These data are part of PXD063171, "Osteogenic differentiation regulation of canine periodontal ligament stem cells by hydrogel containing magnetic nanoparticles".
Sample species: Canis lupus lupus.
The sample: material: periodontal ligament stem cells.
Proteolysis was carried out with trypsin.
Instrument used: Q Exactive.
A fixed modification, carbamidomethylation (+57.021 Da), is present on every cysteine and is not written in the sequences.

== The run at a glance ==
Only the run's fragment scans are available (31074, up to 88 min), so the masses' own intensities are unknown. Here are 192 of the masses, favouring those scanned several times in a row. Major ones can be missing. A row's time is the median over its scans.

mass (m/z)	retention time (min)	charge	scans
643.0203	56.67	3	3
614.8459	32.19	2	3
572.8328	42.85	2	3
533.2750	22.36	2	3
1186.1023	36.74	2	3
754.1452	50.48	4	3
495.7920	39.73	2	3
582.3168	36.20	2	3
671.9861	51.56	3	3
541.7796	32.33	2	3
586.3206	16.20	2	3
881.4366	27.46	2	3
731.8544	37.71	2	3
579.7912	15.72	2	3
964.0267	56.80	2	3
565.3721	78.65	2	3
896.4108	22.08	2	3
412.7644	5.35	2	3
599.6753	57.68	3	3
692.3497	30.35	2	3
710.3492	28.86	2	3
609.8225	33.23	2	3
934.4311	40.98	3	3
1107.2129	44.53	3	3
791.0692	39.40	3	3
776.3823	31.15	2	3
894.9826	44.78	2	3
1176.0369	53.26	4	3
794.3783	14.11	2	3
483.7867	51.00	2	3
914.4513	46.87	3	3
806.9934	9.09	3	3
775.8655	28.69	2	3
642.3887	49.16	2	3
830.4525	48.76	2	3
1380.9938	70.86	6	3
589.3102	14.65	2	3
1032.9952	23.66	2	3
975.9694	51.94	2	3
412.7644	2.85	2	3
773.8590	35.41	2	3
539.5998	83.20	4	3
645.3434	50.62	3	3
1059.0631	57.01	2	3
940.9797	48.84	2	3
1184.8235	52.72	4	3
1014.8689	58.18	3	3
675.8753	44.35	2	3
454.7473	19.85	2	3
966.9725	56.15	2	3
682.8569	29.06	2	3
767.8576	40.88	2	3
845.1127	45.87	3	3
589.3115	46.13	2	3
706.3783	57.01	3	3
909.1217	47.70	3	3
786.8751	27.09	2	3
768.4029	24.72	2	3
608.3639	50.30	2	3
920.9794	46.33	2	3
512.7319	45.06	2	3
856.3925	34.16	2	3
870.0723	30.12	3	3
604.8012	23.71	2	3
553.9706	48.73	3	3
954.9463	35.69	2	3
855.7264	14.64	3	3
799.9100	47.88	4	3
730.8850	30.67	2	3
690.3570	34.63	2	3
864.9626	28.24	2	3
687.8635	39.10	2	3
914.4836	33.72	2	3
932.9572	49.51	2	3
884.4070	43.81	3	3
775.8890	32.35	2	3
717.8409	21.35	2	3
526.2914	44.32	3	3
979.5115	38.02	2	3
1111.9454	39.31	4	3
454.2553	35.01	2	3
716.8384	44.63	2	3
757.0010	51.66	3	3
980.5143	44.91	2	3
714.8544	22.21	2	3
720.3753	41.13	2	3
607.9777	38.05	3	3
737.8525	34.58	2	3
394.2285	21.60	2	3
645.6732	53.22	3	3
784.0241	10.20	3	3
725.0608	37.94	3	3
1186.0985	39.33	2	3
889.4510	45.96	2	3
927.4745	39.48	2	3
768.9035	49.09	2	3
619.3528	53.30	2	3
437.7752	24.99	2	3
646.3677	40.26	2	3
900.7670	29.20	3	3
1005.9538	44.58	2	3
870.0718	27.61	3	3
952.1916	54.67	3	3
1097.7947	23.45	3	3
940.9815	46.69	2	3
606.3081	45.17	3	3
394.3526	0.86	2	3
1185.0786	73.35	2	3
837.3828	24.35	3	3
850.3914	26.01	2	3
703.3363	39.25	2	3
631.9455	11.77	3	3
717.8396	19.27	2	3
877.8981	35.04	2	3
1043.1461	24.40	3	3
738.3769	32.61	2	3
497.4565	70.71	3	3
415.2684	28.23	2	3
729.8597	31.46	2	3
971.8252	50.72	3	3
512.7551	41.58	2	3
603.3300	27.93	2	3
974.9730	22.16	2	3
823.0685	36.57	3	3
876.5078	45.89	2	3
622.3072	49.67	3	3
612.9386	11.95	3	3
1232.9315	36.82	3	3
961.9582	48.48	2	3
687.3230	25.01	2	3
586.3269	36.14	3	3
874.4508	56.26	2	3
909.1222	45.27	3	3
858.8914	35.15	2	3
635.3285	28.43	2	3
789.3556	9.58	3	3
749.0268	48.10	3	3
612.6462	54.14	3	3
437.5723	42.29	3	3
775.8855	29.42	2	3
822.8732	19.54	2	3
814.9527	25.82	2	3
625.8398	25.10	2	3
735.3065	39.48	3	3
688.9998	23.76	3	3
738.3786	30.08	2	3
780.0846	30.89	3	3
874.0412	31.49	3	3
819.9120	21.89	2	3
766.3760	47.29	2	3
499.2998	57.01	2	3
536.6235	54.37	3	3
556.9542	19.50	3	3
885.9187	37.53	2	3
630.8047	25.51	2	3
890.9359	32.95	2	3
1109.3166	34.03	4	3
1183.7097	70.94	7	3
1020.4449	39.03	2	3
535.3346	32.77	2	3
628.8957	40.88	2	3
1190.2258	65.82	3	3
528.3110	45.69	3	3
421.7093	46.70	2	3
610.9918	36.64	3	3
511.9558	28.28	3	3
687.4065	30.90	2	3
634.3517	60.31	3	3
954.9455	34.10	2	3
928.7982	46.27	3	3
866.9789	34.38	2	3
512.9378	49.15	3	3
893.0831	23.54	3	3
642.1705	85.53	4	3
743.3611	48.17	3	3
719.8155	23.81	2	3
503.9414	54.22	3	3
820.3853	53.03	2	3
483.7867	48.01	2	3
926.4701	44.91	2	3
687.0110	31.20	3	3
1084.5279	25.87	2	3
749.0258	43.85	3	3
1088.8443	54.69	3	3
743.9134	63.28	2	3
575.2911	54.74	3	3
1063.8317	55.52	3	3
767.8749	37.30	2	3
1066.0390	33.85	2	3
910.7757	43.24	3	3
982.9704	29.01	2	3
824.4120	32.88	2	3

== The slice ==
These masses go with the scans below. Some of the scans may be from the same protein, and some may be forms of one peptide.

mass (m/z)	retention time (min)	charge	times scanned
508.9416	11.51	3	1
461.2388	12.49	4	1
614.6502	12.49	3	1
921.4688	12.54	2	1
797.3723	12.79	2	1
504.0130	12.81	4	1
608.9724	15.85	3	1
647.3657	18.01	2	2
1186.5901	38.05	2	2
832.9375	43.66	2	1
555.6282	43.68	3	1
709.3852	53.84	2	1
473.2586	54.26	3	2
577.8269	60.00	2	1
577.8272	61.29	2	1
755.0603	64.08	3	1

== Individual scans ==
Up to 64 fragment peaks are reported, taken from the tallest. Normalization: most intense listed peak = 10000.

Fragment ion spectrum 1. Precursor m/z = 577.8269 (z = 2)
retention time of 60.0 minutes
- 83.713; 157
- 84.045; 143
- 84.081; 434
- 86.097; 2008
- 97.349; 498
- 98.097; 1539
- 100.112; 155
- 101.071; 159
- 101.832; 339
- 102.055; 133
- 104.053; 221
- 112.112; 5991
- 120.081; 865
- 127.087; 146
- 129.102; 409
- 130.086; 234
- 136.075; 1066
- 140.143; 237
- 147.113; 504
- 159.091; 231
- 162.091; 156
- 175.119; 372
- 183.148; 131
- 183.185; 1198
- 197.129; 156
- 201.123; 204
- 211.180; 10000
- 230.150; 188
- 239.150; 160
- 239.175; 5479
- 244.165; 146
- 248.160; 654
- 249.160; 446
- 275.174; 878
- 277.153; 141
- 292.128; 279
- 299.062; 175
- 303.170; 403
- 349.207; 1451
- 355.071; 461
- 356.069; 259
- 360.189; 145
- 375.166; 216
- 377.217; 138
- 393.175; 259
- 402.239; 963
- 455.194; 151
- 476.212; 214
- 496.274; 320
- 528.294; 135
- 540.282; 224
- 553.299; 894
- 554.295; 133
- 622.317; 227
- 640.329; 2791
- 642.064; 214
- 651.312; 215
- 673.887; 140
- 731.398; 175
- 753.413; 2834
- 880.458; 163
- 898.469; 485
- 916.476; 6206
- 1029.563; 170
Sequence: (+26)-VLYLSGFTTK
Estimated confidence: 0.80
Protein: Thy-1 membrane glycoprotein (THY1, A0A8C0Z1H7), if the peptide is right
Assignments:
- 84.081: imm K-NH3
- 86.097: imm L/I
- 98.097: a1
- 120.081: imm F
- 129.102: y1-H2O
- 130.086: y1-NH3
- 136.075: imm Y
- 147.113: y1
- 201.123: int(LS)
- 211.180: a2
- 230.150: y2-H2O
- 239.175: b2
- 248.160: y2
- 277.153: y5++
- 292.128: int(SGF)
- 349.207: y3
- 393.175: int(SGFT)
- 402.239: b3
- 496.274: y4
- 553.299: y5
- 622.317: y6-H2O
- 640.329: y6
- 753.413: y7
- 898.469: y8-H2O
- 916.476: y8
- 1029.563: y9

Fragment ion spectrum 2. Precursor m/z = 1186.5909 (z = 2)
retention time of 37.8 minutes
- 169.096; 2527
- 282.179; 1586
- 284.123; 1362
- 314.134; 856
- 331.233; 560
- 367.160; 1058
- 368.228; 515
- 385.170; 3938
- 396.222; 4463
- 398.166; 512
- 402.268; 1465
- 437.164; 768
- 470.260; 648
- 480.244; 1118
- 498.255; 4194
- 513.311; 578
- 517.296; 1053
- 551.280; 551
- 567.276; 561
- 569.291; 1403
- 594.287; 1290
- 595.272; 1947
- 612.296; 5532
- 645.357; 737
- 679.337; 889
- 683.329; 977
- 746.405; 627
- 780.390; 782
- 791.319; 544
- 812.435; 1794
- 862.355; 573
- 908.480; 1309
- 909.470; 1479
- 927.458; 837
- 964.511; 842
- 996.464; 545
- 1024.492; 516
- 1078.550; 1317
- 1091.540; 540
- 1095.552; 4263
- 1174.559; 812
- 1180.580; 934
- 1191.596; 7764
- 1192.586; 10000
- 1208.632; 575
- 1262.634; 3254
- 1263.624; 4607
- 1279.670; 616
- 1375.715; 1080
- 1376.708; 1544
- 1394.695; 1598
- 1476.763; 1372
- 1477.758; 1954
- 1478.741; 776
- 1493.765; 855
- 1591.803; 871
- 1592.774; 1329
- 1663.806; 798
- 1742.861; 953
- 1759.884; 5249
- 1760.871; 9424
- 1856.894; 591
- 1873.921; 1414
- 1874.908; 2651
Sequence: unassigned

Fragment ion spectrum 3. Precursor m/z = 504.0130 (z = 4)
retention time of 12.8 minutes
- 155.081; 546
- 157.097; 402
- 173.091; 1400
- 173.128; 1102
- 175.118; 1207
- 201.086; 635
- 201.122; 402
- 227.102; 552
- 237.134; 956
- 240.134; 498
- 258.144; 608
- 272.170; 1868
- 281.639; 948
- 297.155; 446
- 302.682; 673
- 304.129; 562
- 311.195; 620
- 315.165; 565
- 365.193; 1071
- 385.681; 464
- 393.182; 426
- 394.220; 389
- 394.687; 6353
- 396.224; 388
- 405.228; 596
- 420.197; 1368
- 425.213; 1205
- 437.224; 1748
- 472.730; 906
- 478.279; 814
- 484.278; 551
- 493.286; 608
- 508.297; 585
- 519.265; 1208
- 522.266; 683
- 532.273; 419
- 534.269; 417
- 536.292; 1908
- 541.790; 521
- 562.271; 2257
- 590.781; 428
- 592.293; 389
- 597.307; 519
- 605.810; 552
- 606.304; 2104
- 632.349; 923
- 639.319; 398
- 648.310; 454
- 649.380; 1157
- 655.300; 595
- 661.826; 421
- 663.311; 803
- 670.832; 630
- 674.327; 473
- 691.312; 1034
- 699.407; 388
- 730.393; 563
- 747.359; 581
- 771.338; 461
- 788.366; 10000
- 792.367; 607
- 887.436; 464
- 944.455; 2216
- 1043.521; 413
Sequence: (carb)-KQHVIYGTVGVPEHSYR
Estimated confidence: 0.45
Other possibilities: K(carb)QHVIYGTVGVPEHSYR 0.45
Localization is not certain.
Protein: Thy-1 membrane glycoprotein (THY1, A0A8C0Z1H7)
Assignments (first sequence):
- 157.097: int(VG)
- 173.128: int(TV-CO)
- 175.118: y1
- 201.122: int(TV)
- 227.102: int(PE)
- 237.134: int(HV)
- 240.134: int(GTV-H2O)
- 258.144: int(GTV)
- 272.170: a2
- 281.639: y4++
- 315.165: int(GTVG)
- 365.193: int(QHV)
- 385.681: y6-H2O++
- 394.687: y6++
- 420.197: b3-NH3
- 425.213: y3
- 437.224: b3
- 472.730: y8++
- 478.279: int(QHVI)
- 508.297: a4
- 519.265: b4-NH3
- 522.266: y9++
- 536.292: b4
- 562.271: y4
- 592.293: y11-H2O++
- 632.349: b5-NH3
- 649.380: b5
- 691.312: y5
- 771.338: y6-NH3
- 788.366: y6
- 887.436: y7
- 944.455: y8
- 1043.521: y9

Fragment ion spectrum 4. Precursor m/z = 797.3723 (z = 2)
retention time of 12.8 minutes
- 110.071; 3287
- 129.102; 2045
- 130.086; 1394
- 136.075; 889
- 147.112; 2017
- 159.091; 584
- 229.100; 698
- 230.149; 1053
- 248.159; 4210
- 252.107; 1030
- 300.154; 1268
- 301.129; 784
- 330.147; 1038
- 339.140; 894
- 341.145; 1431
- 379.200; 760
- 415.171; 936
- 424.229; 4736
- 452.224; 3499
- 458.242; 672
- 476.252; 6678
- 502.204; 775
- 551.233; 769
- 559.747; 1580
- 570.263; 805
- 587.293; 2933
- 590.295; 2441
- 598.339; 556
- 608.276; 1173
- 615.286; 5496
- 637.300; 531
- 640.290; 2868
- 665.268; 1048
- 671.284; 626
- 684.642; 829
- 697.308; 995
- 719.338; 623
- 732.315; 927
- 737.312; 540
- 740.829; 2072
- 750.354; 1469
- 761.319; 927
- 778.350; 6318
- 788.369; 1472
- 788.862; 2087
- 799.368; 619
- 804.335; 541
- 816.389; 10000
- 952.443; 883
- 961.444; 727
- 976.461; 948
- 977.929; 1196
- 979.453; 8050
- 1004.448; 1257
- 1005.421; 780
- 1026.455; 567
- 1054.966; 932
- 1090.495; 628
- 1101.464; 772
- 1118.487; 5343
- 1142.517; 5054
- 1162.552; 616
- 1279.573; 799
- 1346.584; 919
Sequence: ISNHYYPENPMTK
Estimated confidence: 0.99
Protein: ATP synthase F(0) complex subunit 8 (MT-ATP8, Q9ZZ63)
Assignments:
- 110.071: imm H
- 129.102: y1-H2O
- 130.086: y1-NH3
- 136.075: imm Y
- 147.112: y1
- 229.100: int(PM)
- 230.149: y2-H2O
- 248.159: y2
- 252.107: int(NH)
- 301.129: int(HY)
- 330.147: int(PMT)
- 339.140: int(SNH)
- 341.145: int(PEN)
- 379.200: y3
- 415.171: int(NHY)
- 424.229: a4
- 452.224: b4
- 458.242: y4-H2O
- 476.252: y4
- 502.204: int(SNHY)
- 551.233: b9-NH3++
- 559.747: b9++
- 587.293: a5
- 590.295: y5
- 608.276: b10++
- 615.286: b5
- 640.290: y10++
- 697.308: y11++
- 719.338: y6
- 732.315: y12-NH3++
- 740.829: y12++
- 750.354: a6
- 761.319: b6-NH3
- 778.350: b6
- 788.369: precursor-H2O++
- 788.862: precursor-NH3++
- 799.368: y7-NH3
- 816.389: y7
- 961.444: y8-H2O
- 979.453: y8
- 1004.448: b8
- 1090.495: a9
- 1101.464: b9-NH3
- 1118.487: b9
- 1142.517: y9
- 1279.573: y10
- 1346.584: b11

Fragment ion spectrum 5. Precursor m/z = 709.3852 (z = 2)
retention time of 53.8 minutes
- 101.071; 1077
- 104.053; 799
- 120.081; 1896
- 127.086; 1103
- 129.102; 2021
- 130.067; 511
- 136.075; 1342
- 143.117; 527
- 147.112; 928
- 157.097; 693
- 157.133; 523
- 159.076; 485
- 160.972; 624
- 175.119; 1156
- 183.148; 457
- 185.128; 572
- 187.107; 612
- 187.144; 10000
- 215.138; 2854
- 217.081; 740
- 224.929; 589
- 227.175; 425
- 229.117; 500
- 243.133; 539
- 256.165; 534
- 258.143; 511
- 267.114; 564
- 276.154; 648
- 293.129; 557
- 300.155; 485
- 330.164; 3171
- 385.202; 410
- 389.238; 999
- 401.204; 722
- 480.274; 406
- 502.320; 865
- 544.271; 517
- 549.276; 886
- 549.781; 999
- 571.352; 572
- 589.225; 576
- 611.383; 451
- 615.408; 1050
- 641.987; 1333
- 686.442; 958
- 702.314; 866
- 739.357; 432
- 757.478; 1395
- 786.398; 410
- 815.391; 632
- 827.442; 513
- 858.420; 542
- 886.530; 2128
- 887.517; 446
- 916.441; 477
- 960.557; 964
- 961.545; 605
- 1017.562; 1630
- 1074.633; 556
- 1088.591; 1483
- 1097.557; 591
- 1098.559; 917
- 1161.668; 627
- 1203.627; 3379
Sequence: TLDAMEAALLLEK
Estimated confidence: 0.99
Protein: Ferritin light chain (FTL, Q53VB8)
Assignments:
- 104.053: imm M
- 129.102: y1-H2O
- 147.112: y1
- 157.133: int(AL-CO)
- 185.128: int(AL)
- 187.144: a2
- 215.138: b2
- 227.175: int(LL)
- 229.117: int(LD)
- 243.133: int(LE)
- 256.165: int(AAL)
- 258.143: y2-H2O
- 276.154: y2
- 300.155: int(LDA)
- 330.164: b3
- 389.238: y3
- 401.204: b4
- 502.320: y4
- 615.408: y5
- 686.442: y6
- 757.478: y7
- 916.441: b9
- 1017.562: y9
- 1088.591: y10
- 1203.627: y11

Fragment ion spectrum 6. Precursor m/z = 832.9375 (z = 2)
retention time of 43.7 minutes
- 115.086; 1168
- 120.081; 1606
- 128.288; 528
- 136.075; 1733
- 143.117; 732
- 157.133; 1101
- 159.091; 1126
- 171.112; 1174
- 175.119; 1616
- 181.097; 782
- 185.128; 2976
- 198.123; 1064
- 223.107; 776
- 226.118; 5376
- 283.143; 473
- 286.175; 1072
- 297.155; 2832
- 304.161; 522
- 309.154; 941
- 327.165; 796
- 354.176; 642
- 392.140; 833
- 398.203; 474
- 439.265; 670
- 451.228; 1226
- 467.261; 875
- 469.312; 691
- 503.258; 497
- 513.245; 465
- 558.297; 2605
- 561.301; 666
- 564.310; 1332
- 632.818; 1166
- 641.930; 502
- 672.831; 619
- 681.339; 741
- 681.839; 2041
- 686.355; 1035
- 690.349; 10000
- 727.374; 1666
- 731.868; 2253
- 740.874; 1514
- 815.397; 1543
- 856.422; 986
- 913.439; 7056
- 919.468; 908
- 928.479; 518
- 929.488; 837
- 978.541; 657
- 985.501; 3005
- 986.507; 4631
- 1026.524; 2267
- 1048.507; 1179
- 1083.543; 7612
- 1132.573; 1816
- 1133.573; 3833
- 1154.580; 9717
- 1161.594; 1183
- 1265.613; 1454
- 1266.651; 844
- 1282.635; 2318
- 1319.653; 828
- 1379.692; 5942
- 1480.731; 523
Sequence: LATPQAGLGEYLFER
Estimated confidence: 0.99
Protein: Ferritin light chain (FTL, Q53VB8)
Assignments:
- 120.081: imm F
- 136.075: imm Y
- 143.117: int(GL-CO)
- 157.133: a2
- 171.112: int(GL)
- 175.119: y1
- 185.128: b2
- 198.123: int(PQ-CO)
- 226.118: int(PQ)
- 286.175: b3
- 297.155: int(PQA)
- 304.161: y2
- 309.154: int(TPQ-H2O)
- 327.165: int(TPQ)
- 354.176: int(PQAG)
- 398.203: int(ATPQ)
- 451.228: y3
- 467.261: int(PQAGL)
- 564.310: y4
- 632.818: y11-H2O++
- 681.339: y12-H2O++
- 681.839: y12-NH3++
- 690.349: y12++
- 727.374: y5
- 731.868: y13-H2O++
- 740.874: y13++
- 856.422: y6
- 913.439: y7
- 1026.524: y8
- 1083.543: y9
- 1154.580: y10
- 1265.613: y11-NH3
- 1282.635: y11
- 1379.692: y12
- 1480.731: y13

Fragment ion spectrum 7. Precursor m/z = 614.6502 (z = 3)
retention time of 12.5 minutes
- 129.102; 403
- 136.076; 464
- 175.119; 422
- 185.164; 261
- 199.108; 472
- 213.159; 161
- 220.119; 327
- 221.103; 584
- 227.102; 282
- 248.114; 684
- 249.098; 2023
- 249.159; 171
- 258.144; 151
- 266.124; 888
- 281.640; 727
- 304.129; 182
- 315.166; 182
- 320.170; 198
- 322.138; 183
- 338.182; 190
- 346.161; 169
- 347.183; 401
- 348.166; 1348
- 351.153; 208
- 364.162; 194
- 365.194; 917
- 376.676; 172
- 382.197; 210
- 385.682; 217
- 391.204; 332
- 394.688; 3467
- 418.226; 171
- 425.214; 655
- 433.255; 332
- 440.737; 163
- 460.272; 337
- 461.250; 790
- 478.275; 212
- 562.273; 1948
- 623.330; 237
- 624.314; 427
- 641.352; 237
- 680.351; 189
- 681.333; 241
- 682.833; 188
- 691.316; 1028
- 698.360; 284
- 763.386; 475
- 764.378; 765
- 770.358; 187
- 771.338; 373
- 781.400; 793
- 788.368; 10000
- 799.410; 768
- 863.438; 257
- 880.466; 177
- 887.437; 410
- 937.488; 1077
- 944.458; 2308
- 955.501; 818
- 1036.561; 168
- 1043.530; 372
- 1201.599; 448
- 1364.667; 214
Sequence: QHVIYGTVGVPEHSYR
Estimated confidence: 0.99
Protein: Thy-1 membrane glycoprotein (THY1, A0A8C0Z1H7)
Assignments:
- 136.076: imm Y
- 175.119: y1
- 185.164: int(VI-CO)
- 199.108: int(PE-CO)
- 213.159: int(VI)
- 227.102: int(PE)
- 248.114: b2-H2O
- 249.098: b2-NH3
- 258.144: int(GTV)
- 266.124: b2
- 281.640: y4++
- 304.129: int(YGT-H2O)
- 315.166: int(GTVG)
- 320.170: y2-H2O
- 322.138: int(YGT)
- 338.182: y2
- 346.161: y5++
- 347.183: b3-H2O
- 348.166: b3-NH3
- 364.162: int(PEH)
- 365.194: b3
- 385.682: y6-H2O++
- 391.204: b7-H2O++
- 394.688: y6++
- 425.214: y3
- 440.737: b8-H2O++
- 461.250: b4-NH3
- 478.275: b4
- 562.273: y4
- 623.330: b5-H2O
- 624.314: b5-NH3
- 680.351: b6-H2O
- 681.333: b6-NH3
- 682.833: y12++
- 691.316: y5
- 698.360: b6
- 770.358: y6-H2O
- 771.338: y6-NH3
- 781.400: b7-H2O
- 788.368: y6
- 799.410: b7
- 880.466: b8-H2O
- 887.437: y7
- 937.488: b9-H2O
- 944.458: y8
- 955.501: b9
- 1036.561: b10-H2O
- 1043.530: y9
- 1201.599: y11
- 1364.667: y12

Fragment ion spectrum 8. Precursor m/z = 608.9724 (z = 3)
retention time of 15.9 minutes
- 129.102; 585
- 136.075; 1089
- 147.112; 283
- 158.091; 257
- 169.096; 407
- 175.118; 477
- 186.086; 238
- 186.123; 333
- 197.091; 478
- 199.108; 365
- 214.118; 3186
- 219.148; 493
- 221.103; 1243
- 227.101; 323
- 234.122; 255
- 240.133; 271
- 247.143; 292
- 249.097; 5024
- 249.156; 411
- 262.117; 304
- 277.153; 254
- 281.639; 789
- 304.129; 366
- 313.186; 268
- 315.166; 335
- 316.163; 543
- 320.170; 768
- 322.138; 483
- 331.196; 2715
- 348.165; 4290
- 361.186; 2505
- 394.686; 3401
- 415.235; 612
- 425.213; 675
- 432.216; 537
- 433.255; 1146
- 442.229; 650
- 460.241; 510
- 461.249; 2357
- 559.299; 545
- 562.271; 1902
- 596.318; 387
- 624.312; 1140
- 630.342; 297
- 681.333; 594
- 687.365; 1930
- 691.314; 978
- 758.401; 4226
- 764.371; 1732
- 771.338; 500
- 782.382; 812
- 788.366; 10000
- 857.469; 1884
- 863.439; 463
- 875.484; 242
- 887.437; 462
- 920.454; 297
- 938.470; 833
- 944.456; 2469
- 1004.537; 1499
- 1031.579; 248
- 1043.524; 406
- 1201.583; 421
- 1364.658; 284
Against scan 7, this peptide measures about 17.03 Da lighter. Shared peaks include scan 7's y5, y6, y6++, y7, y8, y9, y11 and y12. Moved by the same mass: scan 7's b2 to 249.097, b3 to 348.165, b4 to 461.249, b6 to 681.333, b7 to 782.382.
Sequence: (pyro)-QHVIYGTVGVPEHSYR
Estimated confidence: 0.99
Protein: Thy-1 membrane glycoprotein (THY1, A0A8C0Z1H7)
Assignments:
- 136.075: imm Y
- 158.091: y1-NH3
- 175.118: y1
- 199.108: int(PE-CO)
- 221.103: a2
- 227.101: int(PE)
- 249.097: b2
- 249.156: int(IY-CO)
- 277.153: int(IY)
- 281.639: y4++
- 304.129: int(YGT-H2O)
- 315.166: int(GTVG)
- 320.170: a3
- 322.138: int(YGT)
- 348.165: b3
- 394.686: y6++
- 425.213: y3
- 433.255: a4
- 461.249: b4
- 562.271: y4
- 596.318: a5
- 624.312: b5
- 681.333: b6
- 691.314: y5
- 764.371: b7-H2O
- 771.338: y6-NH3
- 782.382: b7
- 788.366: y6
- 863.439: b8-H2O
- 887.437: y7
- 920.454: b9-H2O
- 938.470: b9
- 944.456: y8
- 1043.524: y9
- 1201.583: y11
- 1364.658: y12
Likely co-fragmented peptide: VNFVAGAVEPSK/2 at m/z 609.33, with y1 147.112, b2 214.118, y3 331.196, b3 361.186, y4 460.241, y6 630.342, y7 687.365, y8 758.401, y9 857.469, y10 1004.537

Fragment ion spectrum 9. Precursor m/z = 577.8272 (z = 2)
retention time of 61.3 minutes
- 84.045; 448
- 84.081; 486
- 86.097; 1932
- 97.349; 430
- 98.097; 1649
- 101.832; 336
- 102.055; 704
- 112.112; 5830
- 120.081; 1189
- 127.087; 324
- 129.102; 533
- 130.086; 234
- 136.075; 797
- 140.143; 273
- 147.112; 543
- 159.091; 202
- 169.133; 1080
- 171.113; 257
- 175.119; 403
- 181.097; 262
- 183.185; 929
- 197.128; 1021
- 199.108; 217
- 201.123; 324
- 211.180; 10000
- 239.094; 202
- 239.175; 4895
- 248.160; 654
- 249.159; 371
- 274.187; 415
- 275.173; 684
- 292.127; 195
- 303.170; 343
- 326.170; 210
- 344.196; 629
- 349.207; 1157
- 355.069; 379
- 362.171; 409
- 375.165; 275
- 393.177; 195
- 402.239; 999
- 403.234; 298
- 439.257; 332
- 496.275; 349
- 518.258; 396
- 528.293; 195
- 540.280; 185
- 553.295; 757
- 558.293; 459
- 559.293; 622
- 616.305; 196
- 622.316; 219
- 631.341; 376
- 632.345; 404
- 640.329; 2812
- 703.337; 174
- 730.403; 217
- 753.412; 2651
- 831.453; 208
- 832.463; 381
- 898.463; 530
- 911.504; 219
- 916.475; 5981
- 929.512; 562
Sequence: (+26)-VLYLSGFTTK
Estimated confidence: 0.65
Protein: Thy-1 membrane glycoprotein (THY1, A0A8C0Z1H7), if the peptide is right
Assignments:
- 84.081: imm K-NH3
- 86.097: imm L/I
- 98.097: a1
- 120.081: imm F
- 129.102: y1-H2O
- 130.086: y1-NH3
- 136.075: imm Y
- 147.112: y1
- 201.123: int(LS)
- 211.180: a2
- 239.175: b2
- 248.160: y2
- 292.127: int(SGF)
- 349.207: y3
- 393.177: int(SGFT)
- 402.239: b3
- 496.275: y4
- 553.295: y5
- 622.316: y6-H2O
- 640.329: y6
- 753.412: y7
- 898.463: y8-H2O
- 916.475: y8

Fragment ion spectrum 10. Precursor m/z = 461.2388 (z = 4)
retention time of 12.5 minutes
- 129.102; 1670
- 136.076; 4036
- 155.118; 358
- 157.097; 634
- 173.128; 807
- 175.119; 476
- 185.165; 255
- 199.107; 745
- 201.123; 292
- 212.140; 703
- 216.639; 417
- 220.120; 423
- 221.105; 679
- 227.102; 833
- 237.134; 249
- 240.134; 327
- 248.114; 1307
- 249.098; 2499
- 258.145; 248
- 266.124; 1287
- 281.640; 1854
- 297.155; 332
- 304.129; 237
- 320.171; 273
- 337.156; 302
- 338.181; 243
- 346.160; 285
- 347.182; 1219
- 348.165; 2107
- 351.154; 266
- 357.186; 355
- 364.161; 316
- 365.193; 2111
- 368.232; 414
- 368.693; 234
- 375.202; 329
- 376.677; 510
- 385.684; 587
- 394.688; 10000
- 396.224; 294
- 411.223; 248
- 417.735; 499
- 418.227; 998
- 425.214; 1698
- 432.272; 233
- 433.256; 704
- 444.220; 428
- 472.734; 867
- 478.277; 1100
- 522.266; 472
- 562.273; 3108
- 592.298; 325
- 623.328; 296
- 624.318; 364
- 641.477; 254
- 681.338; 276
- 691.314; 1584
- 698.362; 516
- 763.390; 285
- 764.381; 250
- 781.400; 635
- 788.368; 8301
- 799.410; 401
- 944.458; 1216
The same neutral mass as scan 7, at another charge and at about the same time. The peaks in common include scan 7's y3, y4, y4++, y5, y5++, y6, y6++ and y8.
Sequence: QHVIYGTVGVPEHSYR
Estimated confidence: 0.99
Protein: Thy-1 membrane glycoprotein (THY1, A0A8C0Z1H7)
Assignments:
- 129.102: int(VG-CO)
- 136.076: imm Y
- 157.097: int(VG)
- 173.128: int(TV-CO)
- 175.119: y1
- 199.107: int(PE-CO)
- 201.123: int(TV)
- 227.102: int(PE)
- 237.134: int(HV)
- 240.134: int(GTV-H2O)
- 248.114: b2-H2O
- 249.098: b2-NH3
- 258.145: int(GTV)
- 266.124: b2
- 281.640: y4++
- 320.171: y2-H2O
- 337.156: y5-H2O++
- 338.181: y2
- 346.160: y5++
- 347.182: b3-H2O
- 348.165: b3-NH3
- 364.161: int(PEH)
- 365.193: b3
- 385.684: y6-H2O++
- 394.688: y6++
- 425.214: y3
- 444.220: y7++
- 472.734: y8++
- 478.277: b4
- 522.266: y9++
- 562.273: y4
- 592.298: y11-H2O++
- 623.328: b5-H2O
- 624.318: b5-NH3
- 681.338: b6-NH3
- 691.314: y5
- 698.362: b6
- 781.400: b7-H2O
- 788.368: y6
- 799.410: b7
- 944.458: y8

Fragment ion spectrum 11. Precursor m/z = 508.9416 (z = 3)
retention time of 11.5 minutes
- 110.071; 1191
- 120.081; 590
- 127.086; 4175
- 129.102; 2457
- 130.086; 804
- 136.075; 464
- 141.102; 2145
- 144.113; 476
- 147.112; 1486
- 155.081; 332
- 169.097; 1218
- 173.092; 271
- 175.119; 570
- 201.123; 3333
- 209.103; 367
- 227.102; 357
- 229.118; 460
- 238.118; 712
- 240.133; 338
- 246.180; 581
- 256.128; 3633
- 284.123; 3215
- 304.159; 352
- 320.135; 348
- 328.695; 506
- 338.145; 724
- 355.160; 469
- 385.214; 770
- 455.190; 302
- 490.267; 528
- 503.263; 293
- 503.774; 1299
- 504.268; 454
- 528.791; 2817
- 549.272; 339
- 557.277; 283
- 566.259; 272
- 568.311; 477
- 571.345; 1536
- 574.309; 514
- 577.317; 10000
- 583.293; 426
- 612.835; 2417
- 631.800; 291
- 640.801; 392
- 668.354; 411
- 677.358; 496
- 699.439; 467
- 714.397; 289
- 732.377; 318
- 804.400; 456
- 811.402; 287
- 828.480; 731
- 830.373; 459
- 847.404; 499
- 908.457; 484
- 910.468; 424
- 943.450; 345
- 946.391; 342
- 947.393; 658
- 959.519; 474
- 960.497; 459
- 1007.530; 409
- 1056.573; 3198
Sequence: K(carb)EAPPMEKPEVVK
Estimated confidence: 0.85
Protein: 40S ribosomal protein S15 (RPS15, A0A8C0NJG2)
Assignments:
- 129.102: y1-H2O
- 130.086: y1-NH3
- 141.102: int(AP-CO)
- 144.113: a1
- 147.112: y1
- 169.097: int(AP)
- 201.123: int(EV-CO)
- 227.102: int(PE)
- 229.118: int(EV)
- 246.180: y2
- 284.123: b2-NH3
- 355.160: b3-NH3
- 385.214: y10+++
- 503.263: precursor-NH3+++
- 528.791: y9++
- 568.311: y10-H2O++
- 571.345: y5
- 577.317: y10++
- 583.293: int(PPMEK)
- 612.835: y11++
- 631.800: b11-NH3++
- 668.354: y12-H2O++
- 677.358: y12++
- 699.439: y6
- 828.480: y7
- 959.519: y8
- 1056.573: y9

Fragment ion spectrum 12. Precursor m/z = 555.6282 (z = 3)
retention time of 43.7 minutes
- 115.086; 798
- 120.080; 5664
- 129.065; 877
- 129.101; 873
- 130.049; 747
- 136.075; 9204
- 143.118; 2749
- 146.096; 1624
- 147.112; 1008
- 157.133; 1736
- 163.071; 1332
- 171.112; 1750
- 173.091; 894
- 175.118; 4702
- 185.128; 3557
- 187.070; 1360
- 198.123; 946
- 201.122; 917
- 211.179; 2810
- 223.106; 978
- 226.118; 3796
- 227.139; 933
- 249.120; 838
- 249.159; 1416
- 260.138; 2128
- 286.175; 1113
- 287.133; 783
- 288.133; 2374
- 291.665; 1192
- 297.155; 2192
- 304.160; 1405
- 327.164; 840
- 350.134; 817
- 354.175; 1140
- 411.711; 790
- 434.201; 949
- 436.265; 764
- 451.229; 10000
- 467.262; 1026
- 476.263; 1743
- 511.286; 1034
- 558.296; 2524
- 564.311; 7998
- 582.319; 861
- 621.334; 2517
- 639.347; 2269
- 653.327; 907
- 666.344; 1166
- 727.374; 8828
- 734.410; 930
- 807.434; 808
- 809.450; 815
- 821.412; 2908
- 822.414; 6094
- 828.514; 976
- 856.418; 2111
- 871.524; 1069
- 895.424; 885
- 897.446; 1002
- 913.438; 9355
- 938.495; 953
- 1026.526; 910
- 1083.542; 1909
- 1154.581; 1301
The same neutral mass as scan 6, in a different charge state and at about the same time. The peaks in common include scan 6's y3, y4, y5, y6, y7, y8, y9 and y10.
Sequence: LATPQAGLGEYLFER
Estimated confidence: 0.99
Protein: Ferritin light chain (FTL, Q53VB8)
Assignments:
- 120.080: imm F
- 129.065: int(AG)
- 136.075: imm Y
- 143.118: int(GL-CO)
- 157.133: a2
- 171.112: int(GL)
- 173.091: int(AT)
- 175.118: y1
- 185.128: b2
- 187.070: int(GE)
- 226.118: y3++
- 286.175: b3
- 287.133: y2-NH3
- 297.155: int(PQA)
- 304.160: y2
- 327.164: int(TPQ)
- 350.134: int(GEY)
- 354.175: int(PQAG)
- 434.201: y3-NH3
- 451.229: y3
- 467.262: int(PQAGL)
- 511.286: b5
- 564.311: y4
- 582.319: b6
- 621.334: b7-H2O
- 639.347: b7
- 727.374: y5
- 734.410: b8-H2O
- 809.450: b9
- 856.418: y6
- 895.424: y7-H2O
- 913.438: y7
- 938.495: b10
- 1026.526: y8
- 1083.542: y9
- 1154.581: y10

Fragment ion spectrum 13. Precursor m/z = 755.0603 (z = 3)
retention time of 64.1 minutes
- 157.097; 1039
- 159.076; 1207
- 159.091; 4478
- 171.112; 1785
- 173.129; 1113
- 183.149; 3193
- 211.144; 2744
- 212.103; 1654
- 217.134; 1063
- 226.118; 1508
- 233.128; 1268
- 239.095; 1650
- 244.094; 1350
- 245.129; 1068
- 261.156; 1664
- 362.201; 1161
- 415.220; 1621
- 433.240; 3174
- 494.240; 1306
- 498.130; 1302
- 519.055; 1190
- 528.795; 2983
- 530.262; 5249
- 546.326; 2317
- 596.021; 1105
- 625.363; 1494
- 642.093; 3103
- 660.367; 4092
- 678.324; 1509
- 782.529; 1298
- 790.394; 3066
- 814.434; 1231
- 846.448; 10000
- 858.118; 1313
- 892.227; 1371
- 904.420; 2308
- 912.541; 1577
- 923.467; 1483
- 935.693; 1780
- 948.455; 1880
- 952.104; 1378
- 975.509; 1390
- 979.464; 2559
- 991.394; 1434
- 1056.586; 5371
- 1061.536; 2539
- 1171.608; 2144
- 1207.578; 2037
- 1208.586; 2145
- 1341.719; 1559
Sequence: GVFGGPYPFGIDPIWNIATNK
Estimated confidence: 0.99
Protein: V-type proton ATPase subunit a (ATP6V0A1, A0A8C0S097)
Assignments:
- 157.097: b2
- 159.091: imm W
- 171.112: int(GI)
- 183.149: int(PI-CO)
- 211.144: int(PI)
- 212.103: int(GGP)
- 217.134: int(PF-CO)
- 245.129: int(PF)
- 261.156: y2
- 362.201: y3
- 433.240: y4
- 528.795: y9++
- 530.262: int(PFGID)
- 546.326: y5
- 660.367: y6
- 678.324: b7
- 846.448: y7
- 979.464: b10
- 1056.586: y9
- 1171.608: y10
- 1207.578: b12
- 1208.586: b12 13C
- 1341.719: y12

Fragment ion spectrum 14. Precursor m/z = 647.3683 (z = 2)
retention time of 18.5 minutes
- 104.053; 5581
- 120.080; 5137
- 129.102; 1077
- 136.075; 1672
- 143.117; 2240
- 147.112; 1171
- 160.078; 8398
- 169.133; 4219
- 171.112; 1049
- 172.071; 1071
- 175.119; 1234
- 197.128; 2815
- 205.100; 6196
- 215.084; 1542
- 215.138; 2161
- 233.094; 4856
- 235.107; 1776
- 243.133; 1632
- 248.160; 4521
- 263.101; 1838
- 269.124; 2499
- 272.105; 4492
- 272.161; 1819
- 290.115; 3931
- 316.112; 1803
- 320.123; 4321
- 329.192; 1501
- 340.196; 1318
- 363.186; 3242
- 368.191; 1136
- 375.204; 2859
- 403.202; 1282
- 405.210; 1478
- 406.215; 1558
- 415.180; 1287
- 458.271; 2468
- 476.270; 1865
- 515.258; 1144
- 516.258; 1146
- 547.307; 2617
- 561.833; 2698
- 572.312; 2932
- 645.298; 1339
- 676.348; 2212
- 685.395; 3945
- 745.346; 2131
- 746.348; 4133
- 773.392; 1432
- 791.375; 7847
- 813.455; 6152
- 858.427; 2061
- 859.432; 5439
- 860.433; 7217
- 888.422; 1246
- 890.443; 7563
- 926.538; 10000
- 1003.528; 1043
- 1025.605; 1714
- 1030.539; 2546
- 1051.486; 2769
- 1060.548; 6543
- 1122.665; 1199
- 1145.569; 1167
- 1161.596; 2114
Sequence: GNPVLQLNPSVR
Estimated confidence: 0.99
Protein: V-type proton ATPase subunit a (ATP6V0A1, A0A8C0S097)
Assignments:
- 172.071: b2
- 175.119: y1
- 269.124: b3
- 340.196: a4
- 368.191: b4
- 458.271: y4
- 561.833: y10++
- 572.312: y5
- 685.395: y6
- 813.455: y7
- 926.538: y8
- 1025.605: y9
- 1122.665: y10
Likely co-fragmented peptide: MTGLVDEAIDTK/2 at m/z 646.82, with y1 147.112, b2 233.094, y2 248.160, b3 290.115, y3 363.186, b4 403.202, y4 476.270, y5 547.307, y6 676.348, y7 791.375, y8 890.443, y9 1003.528, y10 1060.548, y11 1161.596

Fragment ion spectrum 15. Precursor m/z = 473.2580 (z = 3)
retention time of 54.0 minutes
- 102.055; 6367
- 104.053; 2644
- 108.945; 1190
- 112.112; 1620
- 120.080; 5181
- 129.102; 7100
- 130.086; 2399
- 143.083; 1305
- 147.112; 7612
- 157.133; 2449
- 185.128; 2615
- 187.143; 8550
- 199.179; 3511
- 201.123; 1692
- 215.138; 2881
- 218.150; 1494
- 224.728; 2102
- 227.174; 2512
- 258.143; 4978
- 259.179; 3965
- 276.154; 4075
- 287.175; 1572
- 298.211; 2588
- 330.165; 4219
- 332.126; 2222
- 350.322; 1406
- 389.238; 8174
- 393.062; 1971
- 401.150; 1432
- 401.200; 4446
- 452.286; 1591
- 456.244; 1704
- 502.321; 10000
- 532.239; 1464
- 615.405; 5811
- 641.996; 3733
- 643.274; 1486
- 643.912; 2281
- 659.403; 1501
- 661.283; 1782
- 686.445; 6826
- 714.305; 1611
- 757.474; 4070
The same neutral mass as scan 5, at another charge and at about the same time. Recurring here: that scan's b4, y1, y2, y3, y4, y5, y6 and y7.
Sequence: TLDAMEAALLLEK
Estimated confidence: 0.99
Protein: Ferritin light chain (FTL, Q53VB8)
Assignments:
- 102.055: imm E
- 104.053: imm M
- 129.102: y1-H2O
- 130.086: y1-NH3
- 143.083: int(AA)
- 147.112: y1
- 157.133: int(AL-CO)
- 185.128: int(AL)
- 187.143: a2
- 199.179: int(LL-CO)
- 215.138: b2
- 227.174: int(LL)
- 258.143: y2-H2O
- 276.154: y2
- 298.211: int(ALL)
- 330.165: b3
- 332.126: int(AME)
- 389.238: y3
- 401.200: b4
- 502.321: y4
- 532.239: b5
- 615.405: y5
- 643.274: b6-H2O
- 661.283: b6
- 686.445: y6
- 714.305: b7-H2O
- 757.474: y7

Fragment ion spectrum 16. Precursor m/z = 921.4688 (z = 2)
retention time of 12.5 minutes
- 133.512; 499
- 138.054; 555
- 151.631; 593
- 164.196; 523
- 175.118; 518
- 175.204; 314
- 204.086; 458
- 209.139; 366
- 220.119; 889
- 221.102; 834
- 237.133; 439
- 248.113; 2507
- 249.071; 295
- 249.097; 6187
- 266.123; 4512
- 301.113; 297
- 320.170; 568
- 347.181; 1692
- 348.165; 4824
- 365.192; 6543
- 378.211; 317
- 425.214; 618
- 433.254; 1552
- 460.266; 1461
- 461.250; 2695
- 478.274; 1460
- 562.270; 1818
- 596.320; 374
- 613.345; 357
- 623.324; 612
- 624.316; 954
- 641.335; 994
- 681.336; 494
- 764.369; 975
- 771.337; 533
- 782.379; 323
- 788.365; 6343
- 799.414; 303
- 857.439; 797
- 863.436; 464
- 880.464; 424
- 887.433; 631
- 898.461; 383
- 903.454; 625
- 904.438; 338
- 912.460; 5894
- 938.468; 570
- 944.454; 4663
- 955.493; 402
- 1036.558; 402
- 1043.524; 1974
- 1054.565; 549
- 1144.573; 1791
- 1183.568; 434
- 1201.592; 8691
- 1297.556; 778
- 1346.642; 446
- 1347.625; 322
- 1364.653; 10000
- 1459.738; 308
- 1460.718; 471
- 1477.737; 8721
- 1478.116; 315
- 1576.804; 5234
Same neutral mass as scan 10, in a different charge state and at about the same time. Recurring here: scan 10's b3, b4, b7, y1, y3, y4, y6 and y8.
Sequence: QHVIYGTVGVPEHSYR
Estimated confidence: 0.99
Protein: Thy-1 membrane glycoprotein (THY1, A0A8C0Z1H7)
Assignments:
- 175.118: y1
- 209.139: int(HV-CO)
- 237.133: int(HV)
- 248.113: b2-H2O
- 249.097: b2-NH3
- 266.123: b2
- 320.170: y2-H2O
- 347.181: b3-H2O
- 348.165: b3-NH3
- 365.192: b3
- 425.214: y3
- 460.266: b4-H2O
- 461.250: b4-NH3
- 478.274: b4
- 562.270: y4
- 613.345: a5
- 623.324: b5-H2O
- 624.316: b5-NH3
- 641.335: b5
- 681.336: b6-NH3
- 771.337: y6-NH3
- 782.379: b7-NH3
- 788.365: y6
- 799.414: b7
- 857.439: y15++
- 880.464: b8-H2O
- 887.433: y7
- 912.460: precursor-H2O++
- 938.468: b9-NH3
- 944.454: y8
- 955.493: b9
- 1036.558: b10-H2O
- 1043.524: y9
- 1054.565: b10
- 1144.573: y10
- 1183.568: y11-H2O
- 1201.592: y11
- 1346.642: y12-H2O
- 1347.625: y12-NH3
- 1364.653: y12
- 1459.738: y13-H2O
- 1460.718: y13-NH3
- 1477.737: y13
- 1576.804: y14

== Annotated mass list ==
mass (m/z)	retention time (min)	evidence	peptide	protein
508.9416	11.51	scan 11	K(carb)EAPPMEKPEVVK	RPS15
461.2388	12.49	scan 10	QHVIYGTVGVPEHSYR	THY1
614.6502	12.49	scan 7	QHVIYGTVGVPEHSYR	THY1
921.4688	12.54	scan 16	QHVIYGTVGVPEHSYR	THY1
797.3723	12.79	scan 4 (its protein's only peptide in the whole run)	ISNHYYPENPMTK	MT-ATP8 (rests on one peptide)
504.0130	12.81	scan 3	(carb)-KQHVIYGTVGVPEHSYR (site uncertain)	THY1
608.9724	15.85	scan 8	(pyro)-QHVIYGTVGVPEHSYR	THY1
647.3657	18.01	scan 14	GNPVLQLNPSVR	ATP6V0A1
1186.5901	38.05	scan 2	unknown	-
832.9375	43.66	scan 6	LATPQAGLGEYLFER	FTL
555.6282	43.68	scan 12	LATPQAGLGEYLFER	FTL
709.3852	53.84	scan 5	TLDAMEAALLLEK	FTL
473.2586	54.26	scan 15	TLDAMEAALLLEK	FTL
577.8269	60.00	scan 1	(+26)-VLYLSGFTTK (uncertain)	THY1, if the peptide is right
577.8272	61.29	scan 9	(+26)-VLYLSGFTTK (uncertain)	THY1, if the peptide is right
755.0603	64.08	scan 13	GVFGGPYPFGIDPIWNIATNK	ATP6V0A1

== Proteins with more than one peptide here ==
- Scans 3, 7, 8, 10 and 16: 2 peptides of Thy-1 membrane glycoprotein (THY1, A0A8C0Z1H7). These scans cover residues 59-75 of its 161 residues. Scans 1 and 9 may belong here too.
- Scans 5, 6, 12 and 15: 2 peptides of Ferritin light chain (FTL, Q53VB8). These scans cover residues 93-105 and 155-169 of its 175 residues.
- Scans 13 and 14: 2 peptides of V-type proton ATPase subunit a (ATP6V0A1, A0A8C0S097). These scans cover residues 497-529 of its 863 residues.